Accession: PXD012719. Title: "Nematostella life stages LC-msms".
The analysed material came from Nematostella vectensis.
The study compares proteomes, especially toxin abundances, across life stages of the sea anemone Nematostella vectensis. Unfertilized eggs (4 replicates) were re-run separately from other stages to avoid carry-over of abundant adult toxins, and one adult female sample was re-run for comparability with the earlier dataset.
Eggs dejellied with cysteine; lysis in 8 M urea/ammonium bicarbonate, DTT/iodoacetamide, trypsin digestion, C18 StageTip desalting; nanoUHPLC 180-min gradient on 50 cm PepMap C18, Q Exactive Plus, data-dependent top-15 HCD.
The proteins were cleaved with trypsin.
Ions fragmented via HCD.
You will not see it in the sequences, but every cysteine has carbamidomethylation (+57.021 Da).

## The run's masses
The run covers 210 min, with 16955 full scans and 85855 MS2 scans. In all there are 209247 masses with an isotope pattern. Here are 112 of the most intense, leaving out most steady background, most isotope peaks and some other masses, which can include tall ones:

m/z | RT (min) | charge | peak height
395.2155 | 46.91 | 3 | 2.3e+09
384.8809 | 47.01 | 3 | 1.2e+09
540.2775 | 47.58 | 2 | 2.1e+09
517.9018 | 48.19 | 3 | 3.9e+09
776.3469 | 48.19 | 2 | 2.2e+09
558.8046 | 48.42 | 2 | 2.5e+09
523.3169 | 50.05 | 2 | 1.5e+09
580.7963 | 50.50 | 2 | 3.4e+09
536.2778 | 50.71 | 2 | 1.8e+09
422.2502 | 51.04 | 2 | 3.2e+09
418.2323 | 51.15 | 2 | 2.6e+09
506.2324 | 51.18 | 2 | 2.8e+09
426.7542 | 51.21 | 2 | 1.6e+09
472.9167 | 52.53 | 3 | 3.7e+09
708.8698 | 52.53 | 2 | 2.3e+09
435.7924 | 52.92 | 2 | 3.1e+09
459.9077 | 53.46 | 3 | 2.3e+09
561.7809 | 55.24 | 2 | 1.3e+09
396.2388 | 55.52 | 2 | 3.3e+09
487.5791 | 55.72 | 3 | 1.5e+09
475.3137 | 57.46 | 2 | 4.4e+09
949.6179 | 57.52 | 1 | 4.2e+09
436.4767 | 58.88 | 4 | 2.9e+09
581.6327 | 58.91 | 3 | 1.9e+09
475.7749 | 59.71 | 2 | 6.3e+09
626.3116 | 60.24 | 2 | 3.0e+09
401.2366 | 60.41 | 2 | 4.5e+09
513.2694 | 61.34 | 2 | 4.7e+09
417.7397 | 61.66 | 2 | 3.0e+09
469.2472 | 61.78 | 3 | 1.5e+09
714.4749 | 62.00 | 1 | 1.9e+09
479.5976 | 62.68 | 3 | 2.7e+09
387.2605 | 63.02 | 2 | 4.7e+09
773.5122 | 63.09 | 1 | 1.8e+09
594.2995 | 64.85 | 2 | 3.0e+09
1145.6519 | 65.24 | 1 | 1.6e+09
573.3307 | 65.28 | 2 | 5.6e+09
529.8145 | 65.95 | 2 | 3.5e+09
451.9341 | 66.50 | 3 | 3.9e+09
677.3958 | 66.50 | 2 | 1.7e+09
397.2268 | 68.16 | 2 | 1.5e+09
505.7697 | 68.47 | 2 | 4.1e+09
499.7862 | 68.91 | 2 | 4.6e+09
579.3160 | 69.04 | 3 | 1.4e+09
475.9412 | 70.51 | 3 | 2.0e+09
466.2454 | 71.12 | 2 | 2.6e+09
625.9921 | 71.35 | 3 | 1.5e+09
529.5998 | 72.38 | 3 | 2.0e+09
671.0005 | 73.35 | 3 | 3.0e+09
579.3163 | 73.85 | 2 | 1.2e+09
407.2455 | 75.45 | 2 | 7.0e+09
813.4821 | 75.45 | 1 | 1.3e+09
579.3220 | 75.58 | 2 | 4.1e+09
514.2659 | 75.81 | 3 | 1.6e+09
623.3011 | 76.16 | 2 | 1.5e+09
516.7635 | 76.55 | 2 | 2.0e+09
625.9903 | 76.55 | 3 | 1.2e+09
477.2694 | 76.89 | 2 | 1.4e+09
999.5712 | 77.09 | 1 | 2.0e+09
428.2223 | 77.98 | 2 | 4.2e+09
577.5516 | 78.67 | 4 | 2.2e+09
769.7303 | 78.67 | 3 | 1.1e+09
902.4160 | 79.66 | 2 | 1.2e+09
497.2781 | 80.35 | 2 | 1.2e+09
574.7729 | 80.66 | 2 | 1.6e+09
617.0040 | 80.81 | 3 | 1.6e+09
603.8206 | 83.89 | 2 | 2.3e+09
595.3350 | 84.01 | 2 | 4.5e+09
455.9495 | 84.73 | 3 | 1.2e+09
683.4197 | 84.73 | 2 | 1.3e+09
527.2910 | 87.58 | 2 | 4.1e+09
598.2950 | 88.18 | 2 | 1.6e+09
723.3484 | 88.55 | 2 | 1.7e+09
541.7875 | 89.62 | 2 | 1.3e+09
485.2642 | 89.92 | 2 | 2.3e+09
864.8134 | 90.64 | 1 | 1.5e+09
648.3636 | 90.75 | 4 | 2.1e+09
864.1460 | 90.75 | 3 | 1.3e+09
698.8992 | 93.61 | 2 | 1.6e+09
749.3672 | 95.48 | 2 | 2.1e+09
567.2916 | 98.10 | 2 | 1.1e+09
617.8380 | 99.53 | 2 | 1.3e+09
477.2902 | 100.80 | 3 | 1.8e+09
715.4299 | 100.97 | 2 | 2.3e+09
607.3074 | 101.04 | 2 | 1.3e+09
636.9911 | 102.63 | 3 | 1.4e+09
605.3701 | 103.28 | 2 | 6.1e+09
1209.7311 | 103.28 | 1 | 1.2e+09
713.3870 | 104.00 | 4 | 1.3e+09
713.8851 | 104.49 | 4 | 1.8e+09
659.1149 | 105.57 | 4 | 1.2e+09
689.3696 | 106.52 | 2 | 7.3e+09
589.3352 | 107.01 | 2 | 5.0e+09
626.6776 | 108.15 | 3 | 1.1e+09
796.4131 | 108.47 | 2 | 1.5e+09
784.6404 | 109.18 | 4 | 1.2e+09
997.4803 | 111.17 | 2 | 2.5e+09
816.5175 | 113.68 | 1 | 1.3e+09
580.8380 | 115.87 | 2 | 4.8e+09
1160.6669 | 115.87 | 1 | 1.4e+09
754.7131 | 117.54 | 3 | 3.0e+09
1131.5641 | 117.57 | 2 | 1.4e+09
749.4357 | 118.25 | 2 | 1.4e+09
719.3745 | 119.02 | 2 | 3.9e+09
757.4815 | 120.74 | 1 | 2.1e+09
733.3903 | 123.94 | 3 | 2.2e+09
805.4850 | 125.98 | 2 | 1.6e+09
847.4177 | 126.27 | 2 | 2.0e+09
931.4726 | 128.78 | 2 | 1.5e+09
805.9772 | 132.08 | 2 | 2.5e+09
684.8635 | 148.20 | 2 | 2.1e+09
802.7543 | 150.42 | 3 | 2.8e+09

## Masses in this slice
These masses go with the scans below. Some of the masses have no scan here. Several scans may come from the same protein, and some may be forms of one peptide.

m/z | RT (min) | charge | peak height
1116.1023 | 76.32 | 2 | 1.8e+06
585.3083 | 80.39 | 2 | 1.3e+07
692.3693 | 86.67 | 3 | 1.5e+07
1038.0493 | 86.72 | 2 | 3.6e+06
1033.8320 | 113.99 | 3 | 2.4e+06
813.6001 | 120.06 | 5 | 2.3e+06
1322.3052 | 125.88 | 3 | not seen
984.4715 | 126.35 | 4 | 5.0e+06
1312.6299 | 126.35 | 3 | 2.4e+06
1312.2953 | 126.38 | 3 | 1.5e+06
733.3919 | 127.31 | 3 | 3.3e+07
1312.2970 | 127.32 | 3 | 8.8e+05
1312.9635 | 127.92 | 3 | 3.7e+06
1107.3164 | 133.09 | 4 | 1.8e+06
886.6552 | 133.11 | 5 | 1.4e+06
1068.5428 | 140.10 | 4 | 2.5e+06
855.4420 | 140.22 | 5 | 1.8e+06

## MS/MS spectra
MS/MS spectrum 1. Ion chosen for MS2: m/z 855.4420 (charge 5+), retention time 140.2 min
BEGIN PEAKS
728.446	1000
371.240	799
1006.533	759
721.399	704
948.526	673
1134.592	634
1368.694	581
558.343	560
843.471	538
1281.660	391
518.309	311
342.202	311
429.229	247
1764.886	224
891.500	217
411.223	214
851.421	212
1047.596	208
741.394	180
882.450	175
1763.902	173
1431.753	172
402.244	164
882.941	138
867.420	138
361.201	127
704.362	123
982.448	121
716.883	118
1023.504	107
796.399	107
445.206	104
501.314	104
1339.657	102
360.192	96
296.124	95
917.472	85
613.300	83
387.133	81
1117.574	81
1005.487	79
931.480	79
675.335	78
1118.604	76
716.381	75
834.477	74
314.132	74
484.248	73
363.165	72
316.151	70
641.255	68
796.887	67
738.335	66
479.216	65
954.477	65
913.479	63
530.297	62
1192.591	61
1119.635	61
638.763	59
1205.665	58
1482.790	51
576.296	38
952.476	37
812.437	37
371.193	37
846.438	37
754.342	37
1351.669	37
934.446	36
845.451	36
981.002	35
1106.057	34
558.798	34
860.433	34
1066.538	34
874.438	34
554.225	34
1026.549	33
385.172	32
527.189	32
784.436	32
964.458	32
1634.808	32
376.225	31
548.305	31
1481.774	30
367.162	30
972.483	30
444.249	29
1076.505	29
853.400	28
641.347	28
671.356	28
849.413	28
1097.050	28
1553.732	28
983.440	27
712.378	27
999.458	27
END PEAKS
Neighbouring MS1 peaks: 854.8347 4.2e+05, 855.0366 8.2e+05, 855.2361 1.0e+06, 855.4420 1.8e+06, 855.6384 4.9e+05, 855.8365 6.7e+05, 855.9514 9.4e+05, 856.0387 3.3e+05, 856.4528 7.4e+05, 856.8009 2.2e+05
Assignments: 402.244 -> y3 +LNR; 501.314 -> y4 +V; 558.343 -> y5 +G; 721.399 -> y6 +Y; 361.201 -> y6(2+); 834.477 -> y7 +I; 891.500 -> y8 +G; 948.526 -> y9 +G; 1047.596 -> y10 +V; 1205.665 -> y12 +SA; 1431.753 -> y14 +PE; 716.381 -> y14(2+); 796.399 -> y15(2+) +C; 860.433 -> y16(2+) +Q; 376.225 -> b3 +VLY; 738.335 -> b6 +ACM; 851.421 -> b7 +L; 952.476 -> b8 +T; 1023.504 -> b9 +A; 576.296 -> b10(2+) +K; 1763.902 -> b15; 882.450 -> b15(2+); 704.362 -> y6-NH3; 972.483 -> y18-H2O(2+); 934.446 -> b8-H2O; 1005.487 -> b9-H2O; 1097.050 -> b19-NH3(2+); 296.124 -> int PES-H2O; 314.132 -> int PES; 316.151 -> int SVE; 342.202 -> int VEI; 360.192 -> int PVY; 371.193 -> int EIQ; 385.172 -> int PESA; 387.133 -> int CPE; 479.216 -> int YSVE; 613.300 -> int PCLLE; 675.335 -> int PVYSVE; 716.883 -> y14(2+) isotope
Top candidate: VLYACMLTAKPCLLEPVYSVEIQCPESAVGGIYGVLNR as its M+3 isotope - 85%
Source protein: Tr-type G domain-containing protein (NEMVEDRAFT_v1g162182, A7RSB9)

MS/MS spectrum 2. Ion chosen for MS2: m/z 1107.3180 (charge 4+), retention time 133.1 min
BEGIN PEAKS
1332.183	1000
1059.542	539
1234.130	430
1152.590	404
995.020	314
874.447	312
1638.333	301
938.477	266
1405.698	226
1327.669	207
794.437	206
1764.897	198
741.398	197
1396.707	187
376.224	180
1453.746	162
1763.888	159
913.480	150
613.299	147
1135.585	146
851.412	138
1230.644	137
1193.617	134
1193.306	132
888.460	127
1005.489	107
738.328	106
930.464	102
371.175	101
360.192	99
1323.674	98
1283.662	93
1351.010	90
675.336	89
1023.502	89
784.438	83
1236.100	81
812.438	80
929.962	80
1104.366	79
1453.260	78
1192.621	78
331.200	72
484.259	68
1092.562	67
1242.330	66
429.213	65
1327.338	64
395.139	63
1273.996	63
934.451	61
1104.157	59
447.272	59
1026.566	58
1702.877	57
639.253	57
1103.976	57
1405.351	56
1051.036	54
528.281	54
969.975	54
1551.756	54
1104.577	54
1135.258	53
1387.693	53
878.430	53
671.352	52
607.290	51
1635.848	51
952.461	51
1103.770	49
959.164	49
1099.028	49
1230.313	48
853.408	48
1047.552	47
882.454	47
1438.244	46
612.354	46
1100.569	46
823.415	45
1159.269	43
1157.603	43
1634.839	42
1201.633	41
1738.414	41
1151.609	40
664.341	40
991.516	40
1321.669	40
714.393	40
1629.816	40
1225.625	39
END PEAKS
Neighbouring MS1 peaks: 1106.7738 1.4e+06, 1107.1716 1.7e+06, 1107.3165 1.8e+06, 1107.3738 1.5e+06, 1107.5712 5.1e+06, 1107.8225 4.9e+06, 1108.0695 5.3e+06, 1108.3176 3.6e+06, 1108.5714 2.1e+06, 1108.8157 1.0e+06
Assignments: 794.437 -> y15(2+); 874.447 -> y16(2+) +C; 938.477 -> y17(2+) +Q; 995.020 -> y18(2+) +I; 1059.542 -> y19(2+) +E; 1152.590 -> y21(2+) +SV; 1234.130 -> y22(2+) +Y; 1283.662 -> y23(2+) +V; 1332.183 -> y24(2+) +P; 888.460 -> y24(3+); 1396.707 -> y25(2+) +E; 1453.260 -> y26(2+) +L; 1638.333 -> y29(2+) +PCL; 1092.562 -> y29(3+); 1135.258 -> y30(3+) +K; 1192.621 -> y32(3+) +TA; 1230.313 -> y33(3+) +L; 1273.996 -> y34(3+) +M; 1327.338 -> y35(3+) +C; 1351.010 -> y36(3+) +A; 1405.351 -> y37(3+) +Y; 376.224 -> b3 +VLY; 607.290 -> b5 +AC; 738.328 -> b6 +M; 851.412 -> b7 +L; 952.461 -> b8 +T; 1023.502 -> b9 +A; 1151.609 -> b10 +K; 1634.839 -> b14; 1763.888 -> b15 +E; 882.454 -> b15(2+); 929.962 -> y17-NH3(2+); 1051.036 -> y19-NH3(2+); 1100.569 -> y20-NH3(2+); 1225.625 -> y22-NH3(2+); 1323.674 -> y24-NH3(2+); 1387.693 -> y25-H2O(2+); 1629.816 -> y29-NH3(2+); 934.451 -> b8-H2O; 1005.489 -> b9-H2O; 1230.644 -> b11-H2O; 360.192 -> int PVY; 371.175 -> int PCL; 395.139 -> int YAC; 484.259 -> int PCLL; 613.299 -> int PCLLE; 675.336 -> int PVYSVE; 930.464 -> y17-NH3(2+) isotope; 1135.585 -> y30(3+) isotope; 1327.669 -> y35(3+) isotope; 1405.698 -> y37(3+) isotope; 1635.848 -> b14 isotope; 1764.897 -> b15 isotope
Top candidate: VLYACMLTAKPCLLEPVYSVEIQCPESAVGGIYGVLNRR - 99%
Source protein: Tr-type G domain-containing protein (NEMVEDRAFT_v1g162182, A7RSB9)

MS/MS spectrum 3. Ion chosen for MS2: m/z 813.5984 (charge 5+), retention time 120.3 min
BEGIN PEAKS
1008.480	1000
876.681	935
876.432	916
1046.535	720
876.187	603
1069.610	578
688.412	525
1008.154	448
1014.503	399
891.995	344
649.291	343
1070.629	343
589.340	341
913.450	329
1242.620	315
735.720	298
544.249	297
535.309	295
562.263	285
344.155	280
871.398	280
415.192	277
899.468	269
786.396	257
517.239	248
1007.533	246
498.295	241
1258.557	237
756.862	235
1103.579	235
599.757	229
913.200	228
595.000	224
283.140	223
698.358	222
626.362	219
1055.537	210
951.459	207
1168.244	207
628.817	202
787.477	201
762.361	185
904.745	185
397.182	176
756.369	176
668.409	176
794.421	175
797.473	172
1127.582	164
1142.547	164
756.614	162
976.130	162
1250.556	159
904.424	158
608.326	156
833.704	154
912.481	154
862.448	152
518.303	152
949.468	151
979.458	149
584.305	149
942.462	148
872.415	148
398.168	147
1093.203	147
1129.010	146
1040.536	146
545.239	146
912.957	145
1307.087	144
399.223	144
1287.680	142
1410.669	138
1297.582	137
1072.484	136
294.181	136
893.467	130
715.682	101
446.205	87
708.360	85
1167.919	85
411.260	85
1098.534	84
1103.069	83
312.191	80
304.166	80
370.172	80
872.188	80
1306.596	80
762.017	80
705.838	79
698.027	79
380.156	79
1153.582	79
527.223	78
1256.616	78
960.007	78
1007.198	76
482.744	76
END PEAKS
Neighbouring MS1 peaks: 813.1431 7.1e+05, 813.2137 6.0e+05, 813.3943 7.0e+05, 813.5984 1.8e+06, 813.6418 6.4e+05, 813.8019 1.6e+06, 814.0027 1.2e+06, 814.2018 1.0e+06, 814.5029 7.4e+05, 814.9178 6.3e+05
Assignments: 518.303 -> y4; 589.340 -> y5 +A; 688.412 -> y6 +V; 787.477 -> y7 +V; 1069.610 -> y10 +PGQ; 535.309 -> y10(2+); 1287.680 -> y12 +SM; 862.448 -> y16(2+); 608.326 -> y17(3+) +V; 1046.535 -> y20(2+) +PGD; 698.027 -> y20(3+); 1103.069 -> y21(2+) +L; 735.720 -> y21(3+); 1167.919 -> y31(3+); 344.155 -> b4; 415.192 -> b5 +A; 562.263 -> b6 +F; 397.182 -> b5-H2O; 398.168 -> b5-NH3; 544.249 -> b6-H2O; 545.239 -> b6-NH3; 283.140 -> int PGQ; 698.358 -> y20(3+) isotope; 1103.579 -> y21(2+) isotope; 1168.244 -> y31(3+) isotope
Top candidate: TGGQAFPQCVFDHWQVLPGDVHDLASMPGQVVANTRK as its M+1 isotope - 75%; alternatively TGGQAFPQCVFDHWQ(+0.98)VLPGDVHDLASMPGQVVANTRK - 5%; alternatively TGGQAFPQ(+0.98)CVFDHWQVLPGDVHDLASMPGQVVANTRK - 5%
The extra dalton could be deamidation or an isotope peak.
Source protein: Tr-type G domain-containing protein (NEMVEDRAFT_v1g162182, A7RSB9)

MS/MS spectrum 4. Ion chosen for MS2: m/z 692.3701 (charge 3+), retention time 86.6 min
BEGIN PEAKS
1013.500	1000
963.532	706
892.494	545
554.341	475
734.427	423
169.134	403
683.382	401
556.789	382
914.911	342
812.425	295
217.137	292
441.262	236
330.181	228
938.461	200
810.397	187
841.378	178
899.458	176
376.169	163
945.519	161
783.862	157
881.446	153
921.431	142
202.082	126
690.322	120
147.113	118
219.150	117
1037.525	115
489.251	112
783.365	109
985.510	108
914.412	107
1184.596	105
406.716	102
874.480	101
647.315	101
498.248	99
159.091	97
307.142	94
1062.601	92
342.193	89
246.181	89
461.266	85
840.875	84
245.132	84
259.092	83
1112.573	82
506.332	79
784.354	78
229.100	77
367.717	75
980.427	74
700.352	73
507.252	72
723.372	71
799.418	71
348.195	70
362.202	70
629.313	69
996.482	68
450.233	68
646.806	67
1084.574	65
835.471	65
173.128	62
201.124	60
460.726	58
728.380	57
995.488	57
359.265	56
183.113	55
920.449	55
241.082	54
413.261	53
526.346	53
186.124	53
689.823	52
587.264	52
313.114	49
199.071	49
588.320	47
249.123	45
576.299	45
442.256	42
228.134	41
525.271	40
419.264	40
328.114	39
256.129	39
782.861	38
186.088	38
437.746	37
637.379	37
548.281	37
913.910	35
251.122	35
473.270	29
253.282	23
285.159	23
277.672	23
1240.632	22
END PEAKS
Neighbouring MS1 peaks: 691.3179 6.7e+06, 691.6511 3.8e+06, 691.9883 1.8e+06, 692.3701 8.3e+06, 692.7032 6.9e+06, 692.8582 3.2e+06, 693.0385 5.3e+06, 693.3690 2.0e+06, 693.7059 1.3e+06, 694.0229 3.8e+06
Assignments: 147.113 -> y1 +K; 246.181 -> y2 +V; 359.265 -> y3 +I; 506.332 -> y4 +F; 637.379 -> y5 +M; 734.427 -> y6 +P; 367.717 -> y6(2+); 835.471 -> y7 +T; 892.494 -> y8 +G; 963.532 -> y9 +A; 1062.601 -> y10 +V; 554.341 -> b5; 277.672 -> b5(2+); 683.382 -> b6 +E; 812.425 -> b7 +E; 406.716 -> b7(2+); 899.458 -> b8 +S; 450.233 -> b8(2+); 1013.500 -> b9 +N; 507.252 -> b9(2+); 1112.573 -> b10 +V; 556.789 -> b10(2+); 1240.632 -> b12 +AG; 874.480 -> y8-H2O; 437.746 -> y8-H2O(2+); 945.519 -> y9-H2O; 473.270 -> y9-H2O(2+); 881.446 -> b8-H2O; 995.488 -> b9-H2O; 996.482 -> b9-NH3; 498.248 -> b9-H2O(2+); 548.281 -> b10-NH3(2+); 526.346 -> a5; 985.510 -> a9; 1084.574 -> a10; 186.088 -> int GQ; 202.082 -> int SN; 228.134 -> int QV; 229.100 -> int PM; 241.082 -> int EE-H2O; 256.129 -> int GTP; 259.092 -> int EE; 376.169 -> int PMF; 489.251 -> int PMFI; 588.320 -> int PMFIV
Top candidate: RGQVLEESNVAGTPMFIVK - 99%
Source protein: Tr-type G domain-containing protein (NEMVEDRAFT_v1g162182, A7RSB9)

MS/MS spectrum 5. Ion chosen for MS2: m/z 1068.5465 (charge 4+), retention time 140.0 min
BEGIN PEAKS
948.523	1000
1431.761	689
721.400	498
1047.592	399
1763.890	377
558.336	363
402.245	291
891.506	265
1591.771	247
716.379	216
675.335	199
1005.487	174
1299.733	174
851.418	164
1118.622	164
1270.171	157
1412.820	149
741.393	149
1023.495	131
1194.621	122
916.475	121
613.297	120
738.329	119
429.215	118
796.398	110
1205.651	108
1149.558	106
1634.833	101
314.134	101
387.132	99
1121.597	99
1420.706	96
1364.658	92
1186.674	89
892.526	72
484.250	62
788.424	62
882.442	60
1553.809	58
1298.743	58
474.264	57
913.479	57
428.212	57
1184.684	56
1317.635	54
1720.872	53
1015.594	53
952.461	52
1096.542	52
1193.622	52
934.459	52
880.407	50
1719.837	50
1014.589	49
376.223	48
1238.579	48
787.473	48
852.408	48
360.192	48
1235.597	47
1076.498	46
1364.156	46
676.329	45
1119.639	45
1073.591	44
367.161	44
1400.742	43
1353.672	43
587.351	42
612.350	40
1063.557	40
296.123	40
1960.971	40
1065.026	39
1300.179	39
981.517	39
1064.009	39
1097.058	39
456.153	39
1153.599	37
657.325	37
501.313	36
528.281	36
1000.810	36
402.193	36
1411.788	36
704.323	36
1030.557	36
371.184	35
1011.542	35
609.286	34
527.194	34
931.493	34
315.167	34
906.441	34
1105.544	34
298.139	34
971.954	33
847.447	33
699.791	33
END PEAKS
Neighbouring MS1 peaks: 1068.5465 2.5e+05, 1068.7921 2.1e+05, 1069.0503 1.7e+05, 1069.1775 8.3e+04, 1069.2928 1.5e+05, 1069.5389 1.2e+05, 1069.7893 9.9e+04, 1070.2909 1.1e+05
Assignments: 402.245 -> y3 +LNR; 501.313 -> y4 +V; 558.336 -> y5 +G; 721.400 -> y6 +Y; 891.506 -> y8 +GI; 948.523 -> y9 +G; 1047.592 -> y10 +V; 1118.622 -> y11 +A; 1205.651 -> y12 +S; 1431.761 -> y14 +PE; 716.379 -> y14(2+); 1591.771 -> y15 +C; 796.398 -> y15(2+); 1719.837 -> y16 +Q; 376.223 -> b3 +VLY; 738.329 -> b6 +ACM; 851.418 -> b7 +L; 952.461 -> b8 +T; 1023.495 -> b9 +A; 1634.833 -> b14; 1763.890 -> b15 +E; 882.442 -> b15(2+); 1105.544 -> b19(2+); 931.493 -> y9-NH3; 1030.557 -> y10-NH3; 934.459 -> b8-H2O; 1005.487 -> b9-H2O; 1096.542 -> b19-H2O(2+); 1097.058 -> b19-NH3(2+); 296.123 -> int PES-H2O; 314.134 -> int PES; 315.167 -> int SAVG; 360.192 -> int PVY; 387.132 -> int CPE; 613.297 -> int PCLLE; 675.335 -> int PVYSVE
Top candidate: VLYACMLTAKPCLLEPVYSVEIQCPESAVGGIYGVLNR as its M+1 isotope - 98%
Source protein: Tr-type G domain-containing protein (NEMVEDRAFT_v1g162182, A7RSB9)

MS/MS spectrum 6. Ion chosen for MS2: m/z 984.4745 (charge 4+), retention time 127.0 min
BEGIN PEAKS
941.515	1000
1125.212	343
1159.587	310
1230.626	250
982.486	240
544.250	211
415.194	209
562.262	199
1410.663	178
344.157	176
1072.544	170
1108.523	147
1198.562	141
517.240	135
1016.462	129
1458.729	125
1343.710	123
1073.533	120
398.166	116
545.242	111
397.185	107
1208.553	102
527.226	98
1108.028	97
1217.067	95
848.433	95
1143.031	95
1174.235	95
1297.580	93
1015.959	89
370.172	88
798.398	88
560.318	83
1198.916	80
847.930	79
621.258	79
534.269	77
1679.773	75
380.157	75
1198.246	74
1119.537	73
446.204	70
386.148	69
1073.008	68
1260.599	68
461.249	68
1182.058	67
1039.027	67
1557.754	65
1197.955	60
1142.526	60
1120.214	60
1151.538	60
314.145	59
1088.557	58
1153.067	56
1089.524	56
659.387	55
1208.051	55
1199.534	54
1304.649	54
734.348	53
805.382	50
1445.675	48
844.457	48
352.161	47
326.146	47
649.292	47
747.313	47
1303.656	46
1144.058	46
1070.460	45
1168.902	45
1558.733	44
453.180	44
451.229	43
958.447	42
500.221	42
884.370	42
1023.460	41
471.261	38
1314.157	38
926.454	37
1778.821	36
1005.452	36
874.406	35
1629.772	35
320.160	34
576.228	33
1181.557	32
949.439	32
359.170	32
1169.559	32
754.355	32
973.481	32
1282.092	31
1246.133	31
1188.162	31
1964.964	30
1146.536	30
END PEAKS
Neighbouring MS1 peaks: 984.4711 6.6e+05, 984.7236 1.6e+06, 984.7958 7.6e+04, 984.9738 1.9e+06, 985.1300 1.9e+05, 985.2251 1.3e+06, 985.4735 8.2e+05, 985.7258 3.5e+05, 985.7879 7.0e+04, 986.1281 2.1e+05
Assignments: 461.249 -> y4; 560.318 -> y5 +V; 659.387 -> y6 +V; 844.457 -> y8 +GQ; 941.515 -> y9 +P; 471.261 -> y9(2+); 1159.587 -> y11 +SM; 1230.626 -> y12 +A; 1343.710 -> y13 +L; 1458.729 -> y14 +D; 798.398 -> y15(2+) +H; 847.930 -> y16(2+) +V; 982.486 -> y19(2+) +PGD; 1039.027 -> y20(2+) +L; 1088.557 -> y21(2+) +V; 1314.157 -> y24(2+) +HWQ; 1125.212 -> y30(3+); 1174.235 -> y31(3+) +F; 344.157 -> b4; 415.194 -> b5 +A; 562.262 -> b6 +F; 973.481 -> y19-H2O(2+); 326.146 -> b4-H2O; 397.185 -> b5-H2O; 398.166 -> b5-NH3; 544.250 -> b6-H2O; 1679.773 -> b31-NH3(2+); 534.269 -> a6; 314.145 -> int GGQA; 352.161 -> int DVH; 386.148 -> int PQC; 621.258 -> int PGDVHD; 747.313 -> int PQCVFD; 848.433 -> y16(2+) isotope
Top candidate: TGGQAFPQCVFDHWQVLPGDVHDLASMPGQVVANTR - 99%
Source protein: Tr-type G domain-containing protein (NEMVEDRAFT_v1g162182, A7RSB9)

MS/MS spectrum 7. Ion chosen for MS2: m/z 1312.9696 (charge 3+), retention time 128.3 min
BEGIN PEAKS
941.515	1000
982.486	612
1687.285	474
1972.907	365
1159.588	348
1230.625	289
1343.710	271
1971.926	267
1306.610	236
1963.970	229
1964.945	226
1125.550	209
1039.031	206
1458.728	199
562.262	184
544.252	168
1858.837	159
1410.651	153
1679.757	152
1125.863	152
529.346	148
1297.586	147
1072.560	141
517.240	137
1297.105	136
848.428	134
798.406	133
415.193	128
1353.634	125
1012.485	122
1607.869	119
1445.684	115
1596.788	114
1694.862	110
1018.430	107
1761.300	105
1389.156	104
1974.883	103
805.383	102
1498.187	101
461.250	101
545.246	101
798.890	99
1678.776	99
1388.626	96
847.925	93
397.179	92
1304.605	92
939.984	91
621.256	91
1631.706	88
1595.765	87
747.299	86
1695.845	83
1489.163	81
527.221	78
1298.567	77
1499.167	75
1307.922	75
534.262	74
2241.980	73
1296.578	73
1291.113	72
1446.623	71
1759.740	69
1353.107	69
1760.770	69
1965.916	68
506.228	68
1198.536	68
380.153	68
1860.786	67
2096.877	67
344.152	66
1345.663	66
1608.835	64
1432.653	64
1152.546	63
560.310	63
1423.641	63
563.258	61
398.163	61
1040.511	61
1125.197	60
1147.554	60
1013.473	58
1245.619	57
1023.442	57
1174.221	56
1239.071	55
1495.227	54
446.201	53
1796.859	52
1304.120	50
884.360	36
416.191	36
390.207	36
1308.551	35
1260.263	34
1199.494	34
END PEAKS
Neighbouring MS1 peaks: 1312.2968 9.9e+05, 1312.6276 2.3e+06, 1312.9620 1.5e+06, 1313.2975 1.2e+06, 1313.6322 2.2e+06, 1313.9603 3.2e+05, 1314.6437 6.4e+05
Assignments: 390.207 -> y3 +NTR; 461.250 -> y4 +A; 560.310 -> y5 +V; 941.515 -> y9; 1072.560 -> y10 +M; 1159.588 -> y11 +S; 1230.625 -> y12 +A; 1343.710 -> y13 +L; 1458.728 -> y14 +D; 1595.765 -> y15 +H; 798.406 -> y15(2+); 1694.862 -> y16 +V; 847.925 -> y16(2+); 1963.970 -> y19 +PGD; 982.486 -> y19(2+); 1039.031 -> y20(2+) +L; 1245.619 -> y23(2+) +WQV; 1687.285 -> y30(2+); 344.152 -> b4; 415.193 -> b5 +A; 562.262 -> b6 +F; 1308.551 -> b12; 1631.706 -> b14 +HW; 1759.740 -> b15 +Q; 1858.837 -> b16 +V; 1971.926 -> b17 +L; 1239.071 -> b22(2+); 1296.578 -> b23(2+) +D; 1353.107 -> b24(2+) +L; 1388.626 -> b25(2+) +A; 1678.776 -> y30-NH3(2+); 397.179 -> b5-H2O; 398.163 -> b5-NH3; 544.252 -> b6-H2O; 545.246 -> b6-NH3; 1423.641 -> b26-NH3(2+); 1489.163 -> b27-NH3(2+); 1679.757 -> b31-NH3(2+); 534.262 -> a6; 1306.610 -> p-NH3(3+); 848.428 -> y16(2+) isotope
Top candidate: TGGQAFPQCVFDHWQVLPGDVHDLASMPGQVVANTR as its M+2 isotope - 99%
Source protein: Tr-type G domain-containing protein (NEMVEDRAFT_v1g162182, A7RSB9)

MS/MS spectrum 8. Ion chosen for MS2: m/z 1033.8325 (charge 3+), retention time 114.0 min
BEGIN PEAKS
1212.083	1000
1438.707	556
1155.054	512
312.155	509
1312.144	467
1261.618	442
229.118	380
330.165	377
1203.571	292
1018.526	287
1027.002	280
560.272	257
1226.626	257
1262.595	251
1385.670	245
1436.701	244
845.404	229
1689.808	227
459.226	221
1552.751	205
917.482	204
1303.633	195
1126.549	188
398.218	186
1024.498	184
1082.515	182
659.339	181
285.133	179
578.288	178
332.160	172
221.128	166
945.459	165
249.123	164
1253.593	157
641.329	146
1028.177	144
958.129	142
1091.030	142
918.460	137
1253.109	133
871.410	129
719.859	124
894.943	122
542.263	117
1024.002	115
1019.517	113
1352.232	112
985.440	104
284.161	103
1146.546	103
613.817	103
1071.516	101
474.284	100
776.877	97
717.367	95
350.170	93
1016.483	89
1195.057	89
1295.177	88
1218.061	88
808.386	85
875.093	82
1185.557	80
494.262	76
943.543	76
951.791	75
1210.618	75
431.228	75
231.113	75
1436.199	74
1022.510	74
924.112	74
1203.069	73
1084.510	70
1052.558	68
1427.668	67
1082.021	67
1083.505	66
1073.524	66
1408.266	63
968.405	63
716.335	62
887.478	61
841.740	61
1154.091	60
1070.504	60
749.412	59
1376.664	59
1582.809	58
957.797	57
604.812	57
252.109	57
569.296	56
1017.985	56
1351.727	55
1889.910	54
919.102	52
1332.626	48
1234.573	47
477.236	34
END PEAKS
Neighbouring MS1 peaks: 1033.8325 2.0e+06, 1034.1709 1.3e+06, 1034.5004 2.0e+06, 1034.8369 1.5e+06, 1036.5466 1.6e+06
Assignments: nothing assigned
Top candidate: no confident match

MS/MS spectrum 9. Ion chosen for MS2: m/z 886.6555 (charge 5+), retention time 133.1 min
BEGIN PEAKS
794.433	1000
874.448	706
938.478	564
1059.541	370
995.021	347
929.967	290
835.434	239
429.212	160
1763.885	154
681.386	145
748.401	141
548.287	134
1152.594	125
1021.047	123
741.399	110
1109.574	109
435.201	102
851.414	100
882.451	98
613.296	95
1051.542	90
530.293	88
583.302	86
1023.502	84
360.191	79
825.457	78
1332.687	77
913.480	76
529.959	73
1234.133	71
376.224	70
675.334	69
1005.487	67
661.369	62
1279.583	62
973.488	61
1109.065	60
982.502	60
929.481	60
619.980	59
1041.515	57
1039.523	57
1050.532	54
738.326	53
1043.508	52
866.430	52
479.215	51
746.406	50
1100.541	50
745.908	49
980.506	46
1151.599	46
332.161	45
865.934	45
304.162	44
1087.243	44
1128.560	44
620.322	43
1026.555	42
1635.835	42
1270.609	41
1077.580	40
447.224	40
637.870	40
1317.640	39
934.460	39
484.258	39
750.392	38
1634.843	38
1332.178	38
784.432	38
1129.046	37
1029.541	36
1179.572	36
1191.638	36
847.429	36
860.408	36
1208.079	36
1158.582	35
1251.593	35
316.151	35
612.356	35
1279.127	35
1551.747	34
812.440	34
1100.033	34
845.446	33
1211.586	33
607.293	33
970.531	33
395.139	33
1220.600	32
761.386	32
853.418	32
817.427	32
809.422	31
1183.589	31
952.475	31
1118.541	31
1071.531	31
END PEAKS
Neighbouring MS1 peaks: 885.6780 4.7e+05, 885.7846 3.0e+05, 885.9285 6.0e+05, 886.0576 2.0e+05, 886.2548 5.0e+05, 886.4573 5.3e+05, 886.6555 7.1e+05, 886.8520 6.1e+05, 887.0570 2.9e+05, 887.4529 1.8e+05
Assignments: 637.870 -> y12(2+); 681.386 -> y13(2+) +S; 745.908 -> y14(2+) +E; 794.433 -> y15(2+) +P; 529.959 -> y15(3+); 874.448 -> y16(2+) +C; 583.302 -> y16(3+); 938.478 -> y17(2+) +Q; 995.021 -> y18(2+) +I; 1059.541 -> y19(2+) +E; 1152.594 -> y21(2+) +SV; 1234.133 -> y22(2+) +Y; 1332.178 -> y24(2+) +PV; 376.224 -> b3 +VLY; 607.293 -> b5 +AC; 738.326 -> b6 +M; 851.414 -> b7 +L; 1023.502 -> b9 +TA; 1151.599 -> b10 +K; 761.386 -> b13(2+) +PCL; 1634.843 -> b14 +L; 1763.885 -> b15 +E; 882.451 -> b15(2+); 980.506 -> b17(2+) +PV; 865.934 -> y16-NH3(2+); 929.481 -> y17-H2O(2+); 929.967 -> y17-NH3(2+); 1050.532 -> y19-H2O(2+); 934.460 -> b8-H2O; 1005.487 -> b9-H2O; 316.151 -> int SVE; 360.191 -> int PVY; 395.139 -> int YAC; 447.224 -> int PVYS; 479.215 -> int YSVE; 484.258 -> int PCLL; 675.334 -> int PVYSVE; 530.293 -> y15(3+) isotope; 746.406 -> y14(2+) isotope; 866.430 -> y16-NH3(2+) isotope; 1332.687 -> y24(2+) isotope; 1635.835 -> b14 isotope
Top candidate: VLYACMLTAKPCLLEPVYSVEIQCPESAVGGIYGVLNRR as its M+3 isotope - 99%
Source protein: Tr-type G domain-containing protein (NEMVEDRAFT_v1g162182, A7RSB9)

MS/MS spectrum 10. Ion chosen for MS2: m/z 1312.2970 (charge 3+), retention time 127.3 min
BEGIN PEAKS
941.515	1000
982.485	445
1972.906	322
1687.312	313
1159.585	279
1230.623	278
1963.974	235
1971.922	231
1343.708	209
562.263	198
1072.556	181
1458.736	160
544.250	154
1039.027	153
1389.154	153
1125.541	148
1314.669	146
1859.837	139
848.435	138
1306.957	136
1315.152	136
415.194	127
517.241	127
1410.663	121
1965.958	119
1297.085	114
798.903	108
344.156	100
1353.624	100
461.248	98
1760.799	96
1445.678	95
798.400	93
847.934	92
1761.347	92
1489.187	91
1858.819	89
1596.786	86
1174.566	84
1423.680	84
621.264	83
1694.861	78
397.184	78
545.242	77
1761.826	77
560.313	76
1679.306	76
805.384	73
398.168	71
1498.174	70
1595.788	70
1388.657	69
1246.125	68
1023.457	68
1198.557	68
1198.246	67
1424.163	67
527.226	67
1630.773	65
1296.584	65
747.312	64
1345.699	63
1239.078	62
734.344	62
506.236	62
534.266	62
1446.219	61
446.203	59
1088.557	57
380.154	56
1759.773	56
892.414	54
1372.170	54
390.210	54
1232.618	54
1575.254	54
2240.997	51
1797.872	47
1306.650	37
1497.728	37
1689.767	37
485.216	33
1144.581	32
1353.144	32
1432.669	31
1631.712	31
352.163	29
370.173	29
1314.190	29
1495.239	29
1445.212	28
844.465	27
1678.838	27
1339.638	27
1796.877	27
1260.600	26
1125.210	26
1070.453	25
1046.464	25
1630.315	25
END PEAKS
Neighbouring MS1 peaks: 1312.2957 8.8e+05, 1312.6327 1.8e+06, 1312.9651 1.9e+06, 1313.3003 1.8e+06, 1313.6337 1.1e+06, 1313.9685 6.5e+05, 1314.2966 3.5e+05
Same neutral mass as scan 6, in a different charge state and at about the same time. The peaks in common include scan 6's y12, y13, y14, y15(2+), y16(2+), y19(2+), y20(2+) and y21(2+).
Assignments: 390.210 -> y3 +NTR; 461.248 -> y4 +A; 560.313 -> y5 +V; 844.465 -> y8 +GQV; 941.515 -> y9 +P; 1072.556 -> y10 +M; 1159.585 -> y11 +S; 1230.623 -> y12 +A; 1343.708 -> y13 +L; 1458.736 -> y14 +D; 1595.788 -> y15 +H; 798.400 -> y15(2+); 1694.861 -> y16 +V; 847.934 -> y16(2+); 1963.974 -> y19 +PGD; 982.485 -> y19(2+); 1039.027 -> y20(2+) +L; 1088.557 -> y21(2+) +V; 1445.212 -> y26(2+); 1687.312 -> y30(2+); 344.156 -> b4; 415.194 -> b5 +A; 562.263 -> b6 +F; 1046.464 -> b10; 1631.712 -> b14; 1759.773 -> b15 +Q; 1858.819 -> b16 +V; 1971.922 -> b17 +L; 2240.997 -> b20 +PGD; 1239.078 -> b22(2+) +VH; 1296.584 -> b23(2+) +D; 1353.144 -> b24(2+) +L; 1388.657 -> b25(2+) +A; 397.184 -> b5-H2O; 398.168 -> b5-NH3; 544.250 -> b6-H2O; 545.242 -> b6-NH3; 1489.187 -> b27-NH3(2+); 1679.306 -> b31-H2O(2+); 534.266 -> a6; 352.163 -> int DVH; 485.216 -> int PQCV; 506.236 -> int PGDVH; 621.264 -> int PGDVHD; 747.312 -> int PQCVFD; 798.903 -> y15(2+) isotope; 848.435 -> y16(2+) isotope; 1297.085 -> b23(2+) isotope; 1389.154 -> b25(2+) isotope; 1596.786 -> y15 isotope; 1859.837 -> b16 isotope
Top candidate: TGGQAFPQCVFDHWQVLPGDVHDLASMPGQVVANTR - 99%
Source protein: Tr-type G domain-containing protein (NEMVEDRAFT_v1g162182, A7RSB9)

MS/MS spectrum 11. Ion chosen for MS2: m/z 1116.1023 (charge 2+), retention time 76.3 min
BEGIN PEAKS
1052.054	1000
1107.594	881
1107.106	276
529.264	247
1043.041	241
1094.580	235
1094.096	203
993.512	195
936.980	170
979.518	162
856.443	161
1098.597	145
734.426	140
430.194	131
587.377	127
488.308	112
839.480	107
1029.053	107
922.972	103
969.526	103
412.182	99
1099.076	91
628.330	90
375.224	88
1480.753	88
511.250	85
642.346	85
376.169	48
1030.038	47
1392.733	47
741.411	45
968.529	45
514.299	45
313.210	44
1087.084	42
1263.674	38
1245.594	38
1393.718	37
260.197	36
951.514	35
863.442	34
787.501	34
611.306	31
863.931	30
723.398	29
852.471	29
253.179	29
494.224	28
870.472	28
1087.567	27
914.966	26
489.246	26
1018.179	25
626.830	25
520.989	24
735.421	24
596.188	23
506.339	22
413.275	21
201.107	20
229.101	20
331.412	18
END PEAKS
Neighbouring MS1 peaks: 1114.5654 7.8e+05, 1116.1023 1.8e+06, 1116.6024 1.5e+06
Relative to scan 4, this peptide measures about 156.10 Da heavier. The peaks in common include scan 4's y4 and y6. Moved by the same mass: scan 4's b6 to 839.480 (b7 here), b7 to 968.529 (b8 here).
Assignments: 506.339 -> y4; 734.426 -> y6 +PM; 1263.674 -> y12; 1392.733 -> y13 +E; 313.210 -> b2 +RR; 839.480 -> b7; 968.529 -> b8 +E; 863.442 -> b16(2+); 936.980 -> b17(2+) +F; 993.512 -> b18(2+) +I; 1043.041 -> b19(2+) +V; 922.972 -> y17-NH3(2+); 1029.053 -> y19-H2O(2+); 951.514 -> b8-NH3; 1480.753 -> b14-NH3; 1107.106 -> p-H2O(2+); 1107.594 -> p-NH3(2+); 376.169 -> int PMF; 430.194 -> int ESNV
Top candidate: RRGQVLEESNVAGTPMFIVK - 90%
Source protein: Tr-type G domain-containing protein (NEMVEDRAFT_v1g162182, A7RSB9)

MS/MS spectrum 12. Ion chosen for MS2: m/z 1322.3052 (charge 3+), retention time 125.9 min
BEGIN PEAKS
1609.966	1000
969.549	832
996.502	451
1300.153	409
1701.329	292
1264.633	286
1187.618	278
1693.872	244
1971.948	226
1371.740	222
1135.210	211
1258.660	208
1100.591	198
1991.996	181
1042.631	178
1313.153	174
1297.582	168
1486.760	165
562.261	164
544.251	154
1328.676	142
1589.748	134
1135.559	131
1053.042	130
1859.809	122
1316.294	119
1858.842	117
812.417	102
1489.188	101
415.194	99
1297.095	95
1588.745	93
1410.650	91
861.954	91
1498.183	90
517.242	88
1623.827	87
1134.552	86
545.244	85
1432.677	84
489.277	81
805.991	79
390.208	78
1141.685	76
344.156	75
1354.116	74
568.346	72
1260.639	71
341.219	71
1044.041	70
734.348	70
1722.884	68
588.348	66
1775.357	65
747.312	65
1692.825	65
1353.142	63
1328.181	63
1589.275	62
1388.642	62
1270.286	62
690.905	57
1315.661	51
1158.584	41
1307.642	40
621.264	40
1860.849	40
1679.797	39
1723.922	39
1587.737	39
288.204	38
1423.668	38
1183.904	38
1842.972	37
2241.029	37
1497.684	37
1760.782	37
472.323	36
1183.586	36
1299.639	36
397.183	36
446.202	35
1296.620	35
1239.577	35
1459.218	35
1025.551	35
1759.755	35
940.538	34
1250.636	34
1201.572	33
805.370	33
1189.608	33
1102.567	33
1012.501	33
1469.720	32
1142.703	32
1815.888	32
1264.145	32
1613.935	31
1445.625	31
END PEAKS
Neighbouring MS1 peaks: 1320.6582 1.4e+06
Assignments: nothing assigned
Top candidate: no peptide assigned

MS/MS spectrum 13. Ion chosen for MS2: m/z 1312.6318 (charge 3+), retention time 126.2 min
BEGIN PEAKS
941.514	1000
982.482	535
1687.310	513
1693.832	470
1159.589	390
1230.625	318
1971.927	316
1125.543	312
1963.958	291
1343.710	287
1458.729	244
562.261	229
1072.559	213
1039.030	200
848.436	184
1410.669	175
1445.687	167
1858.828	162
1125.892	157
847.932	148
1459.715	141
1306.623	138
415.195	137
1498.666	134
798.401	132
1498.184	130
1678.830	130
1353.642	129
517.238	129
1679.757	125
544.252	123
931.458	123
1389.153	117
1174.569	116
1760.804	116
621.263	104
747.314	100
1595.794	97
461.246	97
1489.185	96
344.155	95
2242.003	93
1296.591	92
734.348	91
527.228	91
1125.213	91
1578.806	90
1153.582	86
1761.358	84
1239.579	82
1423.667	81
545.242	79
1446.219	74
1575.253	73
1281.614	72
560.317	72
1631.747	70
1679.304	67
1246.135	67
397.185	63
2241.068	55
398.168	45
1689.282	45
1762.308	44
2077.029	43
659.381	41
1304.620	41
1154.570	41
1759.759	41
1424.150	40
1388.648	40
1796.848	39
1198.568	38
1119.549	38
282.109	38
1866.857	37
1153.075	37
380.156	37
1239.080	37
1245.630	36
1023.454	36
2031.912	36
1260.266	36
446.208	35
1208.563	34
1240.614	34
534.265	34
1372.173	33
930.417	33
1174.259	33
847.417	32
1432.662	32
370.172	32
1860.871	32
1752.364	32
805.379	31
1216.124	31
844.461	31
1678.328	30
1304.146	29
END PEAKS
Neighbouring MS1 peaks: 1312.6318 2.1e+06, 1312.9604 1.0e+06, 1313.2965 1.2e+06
Assignments: 461.246 -> y4; 560.317 -> y5 +V; 659.381 -> y6 +V; 844.461 -> y8 +GQ; 941.514 -> y9 +P; 1072.559 -> y10 +M; 1159.589 -> y11 +S; 1230.625 -> y12 +A; 1343.710 -> y13 +L; 1458.729 -> y14 +D; 1595.794 -> y15 +H; 798.401 -> y15(2+); 847.932 -> y16(2+) +V; 1963.958 -> y19 +PGD; 982.482 -> y19(2+); 2077.029 -> y20 +L; 1039.030 -> y20(2+); 1245.630 -> y23(2+) +WQV; 1687.310 -> y30(2+); 344.155 -> b4; 415.195 -> b5 +A; 562.261 -> b6 +F; 1759.759 -> b15; 1858.828 -> b16 +V; 1971.927 -> b17 +L; 1239.080 -> b22(2+); 1296.591 -> b23(2+) +D; 1388.648 -> b25(2+) +LA; 397.185 -> b5-H2O; 398.168 -> b5-NH3; 544.252 -> b6-H2O; 545.242 -> b6-NH3; 1423.667 -> b26-NH3(2+); 1489.185 -> b27-NH3(2+); 1679.757 -> b31-NH3(2+); 534.265 -> a6; 1306.623 -> p-NH3(3+); 621.263 -> int PGDVHD; 747.314 -> int PQCVFD; 848.436 -> y16(2+) isotope; 1239.579 -> b22(2+) isotope; 1246.135 -> y23(2+) isotope; 1389.153 -> b25(2+) isotope
Top candidate: TGGQAFPQCVFDHWQVLPGDVHDLASMPGQVVANTR as its M+1 isotope - 90%
Source protein: Tr-type G domain-containing protein (NEMVEDRAFT_v1g162182, A7RSB9)

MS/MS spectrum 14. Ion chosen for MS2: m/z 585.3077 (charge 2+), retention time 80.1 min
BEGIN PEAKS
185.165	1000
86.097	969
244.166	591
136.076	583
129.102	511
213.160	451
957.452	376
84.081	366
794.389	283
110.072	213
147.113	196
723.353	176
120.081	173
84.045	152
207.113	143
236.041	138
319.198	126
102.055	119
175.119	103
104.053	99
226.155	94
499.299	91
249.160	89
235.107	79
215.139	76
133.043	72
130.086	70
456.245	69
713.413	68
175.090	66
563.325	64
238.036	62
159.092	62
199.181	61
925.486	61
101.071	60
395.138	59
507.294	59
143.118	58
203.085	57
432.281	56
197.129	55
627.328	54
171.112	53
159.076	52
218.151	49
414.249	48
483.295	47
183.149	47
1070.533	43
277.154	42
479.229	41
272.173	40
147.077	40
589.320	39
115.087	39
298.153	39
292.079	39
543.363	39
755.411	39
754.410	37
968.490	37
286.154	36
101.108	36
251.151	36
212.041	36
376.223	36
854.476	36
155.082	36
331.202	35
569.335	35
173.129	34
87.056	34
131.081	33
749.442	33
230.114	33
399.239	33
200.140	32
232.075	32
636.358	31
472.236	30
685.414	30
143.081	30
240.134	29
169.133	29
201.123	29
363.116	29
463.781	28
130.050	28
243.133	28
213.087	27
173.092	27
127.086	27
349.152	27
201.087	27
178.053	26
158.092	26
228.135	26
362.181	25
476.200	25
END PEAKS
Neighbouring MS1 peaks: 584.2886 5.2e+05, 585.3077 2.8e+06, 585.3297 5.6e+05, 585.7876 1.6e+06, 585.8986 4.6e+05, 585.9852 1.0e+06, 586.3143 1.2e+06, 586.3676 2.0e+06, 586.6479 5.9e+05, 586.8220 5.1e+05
Assignments: 147.113 -> y1 +K; 218.151 -> y2 +A; 319.198 -> y3 +T; 432.281 -> y4 +L; 563.325 -> y5 +M; 723.353 -> y6 +C; 362.181 -> y6(2+); 794.389 -> y7 +A; 957.452 -> y8 +Y; 479.229 -> y8(2+); 1070.533 -> y9 +L; 213.160 -> b2 +VL; 376.223 -> b3 +Y; 129.102 -> y1-H2O; 130.086 -> y1-NH3; 200.140 -> y2-H2O; 201.123 -> y2-NH3; 185.165 -> a2; 155.082 -> int TA-H2O; 173.092 -> int TA; 197.129 -> int LT-H2O; 207.113 -> int YA-CO; 215.139 -> int LT; 232.075 -> int AC; 235.107 -> int YA; 249.160 -> int LY-CO; 277.154 -> int LY; 292.079 -> int CM; 363.116 -> int ACM; 395.138 -> int YAC; 476.200 -> int ACML; 84.081 -> imm K-NH3; 86.097 -> imm L/I; 101.108 -> imm K; 104.053 -> imm M; 133.043 -> imm C(cam); 136.076 -> imm Y
Top candidate: VLYACMLTAK - 99%
Source protein: Tr-type G domain-containing protein (NEMVEDRAFT_v1g162182, A7RSB9)

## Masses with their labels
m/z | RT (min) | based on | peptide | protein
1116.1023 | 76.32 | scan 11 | RRGQVLEESNVAGTPMFIVK | Tr-type G domain-containing protein (A7RSB9)
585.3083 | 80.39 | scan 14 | VLYACMLTAK | Tr-type G domain-containing protein (A7RSB9)
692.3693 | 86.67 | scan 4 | RGQVLEESNVAGTPMFIVK | Tr-type G domain-containing protein (A7RSB9)
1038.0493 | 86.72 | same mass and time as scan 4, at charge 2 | RGQVLEESNVAGTPMFIVK | Tr-type G domain-containing protein (A7RSB9)
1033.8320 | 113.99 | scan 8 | no label | -
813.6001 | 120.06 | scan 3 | TGGQAFPQCVFDHWQVLPGDVHDLASMPGQVVANTRK as its M+1 isotope (uncertain) | Tr-type G domain-containing protein (A7RSB9)
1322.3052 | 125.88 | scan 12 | no label | -
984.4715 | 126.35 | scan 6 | TGGQAFPQCVFDHWQVLPGDVHDLASMPGQVVANTR | Tr-type G domain-containing protein (A7RSB9)
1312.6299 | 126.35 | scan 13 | TGGQAFPQCVFDHWQVLPGDVHDLASMPGQVVANTR as its M+1 isotope | Tr-type G domain-containing protein (A7RSB9)
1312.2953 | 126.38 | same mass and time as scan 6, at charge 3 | TGGQAFPQCVFDHWQVLPGDVHDLASMPGQVVANTR | Tr-type G domain-containing protein (A7RSB9)
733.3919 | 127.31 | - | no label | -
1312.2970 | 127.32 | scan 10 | TGGQAFPQCVFDHWQVLPGDVHDLASMPGQVVANTR | Tr-type G domain-containing protein (A7RSB9)
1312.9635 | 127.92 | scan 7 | TGGQAFPQCVFDHWQVLPGDVHDLASMPGQVVANTR as its M+2 isotope | Tr-type G domain-containing protein (A7RSB9)
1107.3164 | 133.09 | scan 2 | VLYACMLTAKPCLLEPVYSVEIQCPESAVGGIYGVLNRR | Tr-type G domain-containing protein (A7RSB9)
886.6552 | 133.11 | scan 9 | VLYACMLTAKPCLLEPVYSVEIQCPESAVGGIYGVLNRR as its M+3 isotope | Tr-type G domain-containing protein (A7RSB9)
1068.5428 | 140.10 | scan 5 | VLYACMLTAKPCLLEPVYSVEIQCPESAVGGIYGVLNR as its M+1 isotope | Tr-type G domain-containing protein (A7RSB9)
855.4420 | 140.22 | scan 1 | VLYACMLTAKPCLLEPVYSVEIQCPESAVGGIYGVLNR as its M+3 isotope | Tr-type G domain-containing protein (A7RSB9)

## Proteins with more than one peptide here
- Scans 1, 2, 3, 4, 5, 6, 7, 9, 10, 11, 13 and 14: 7 peptides of Tr-type G domain-containing protein (NEMVEDRAFT_v1g162182, A7RSB9). These scans cover residues 701-758 and 777-813 of its 831 residues.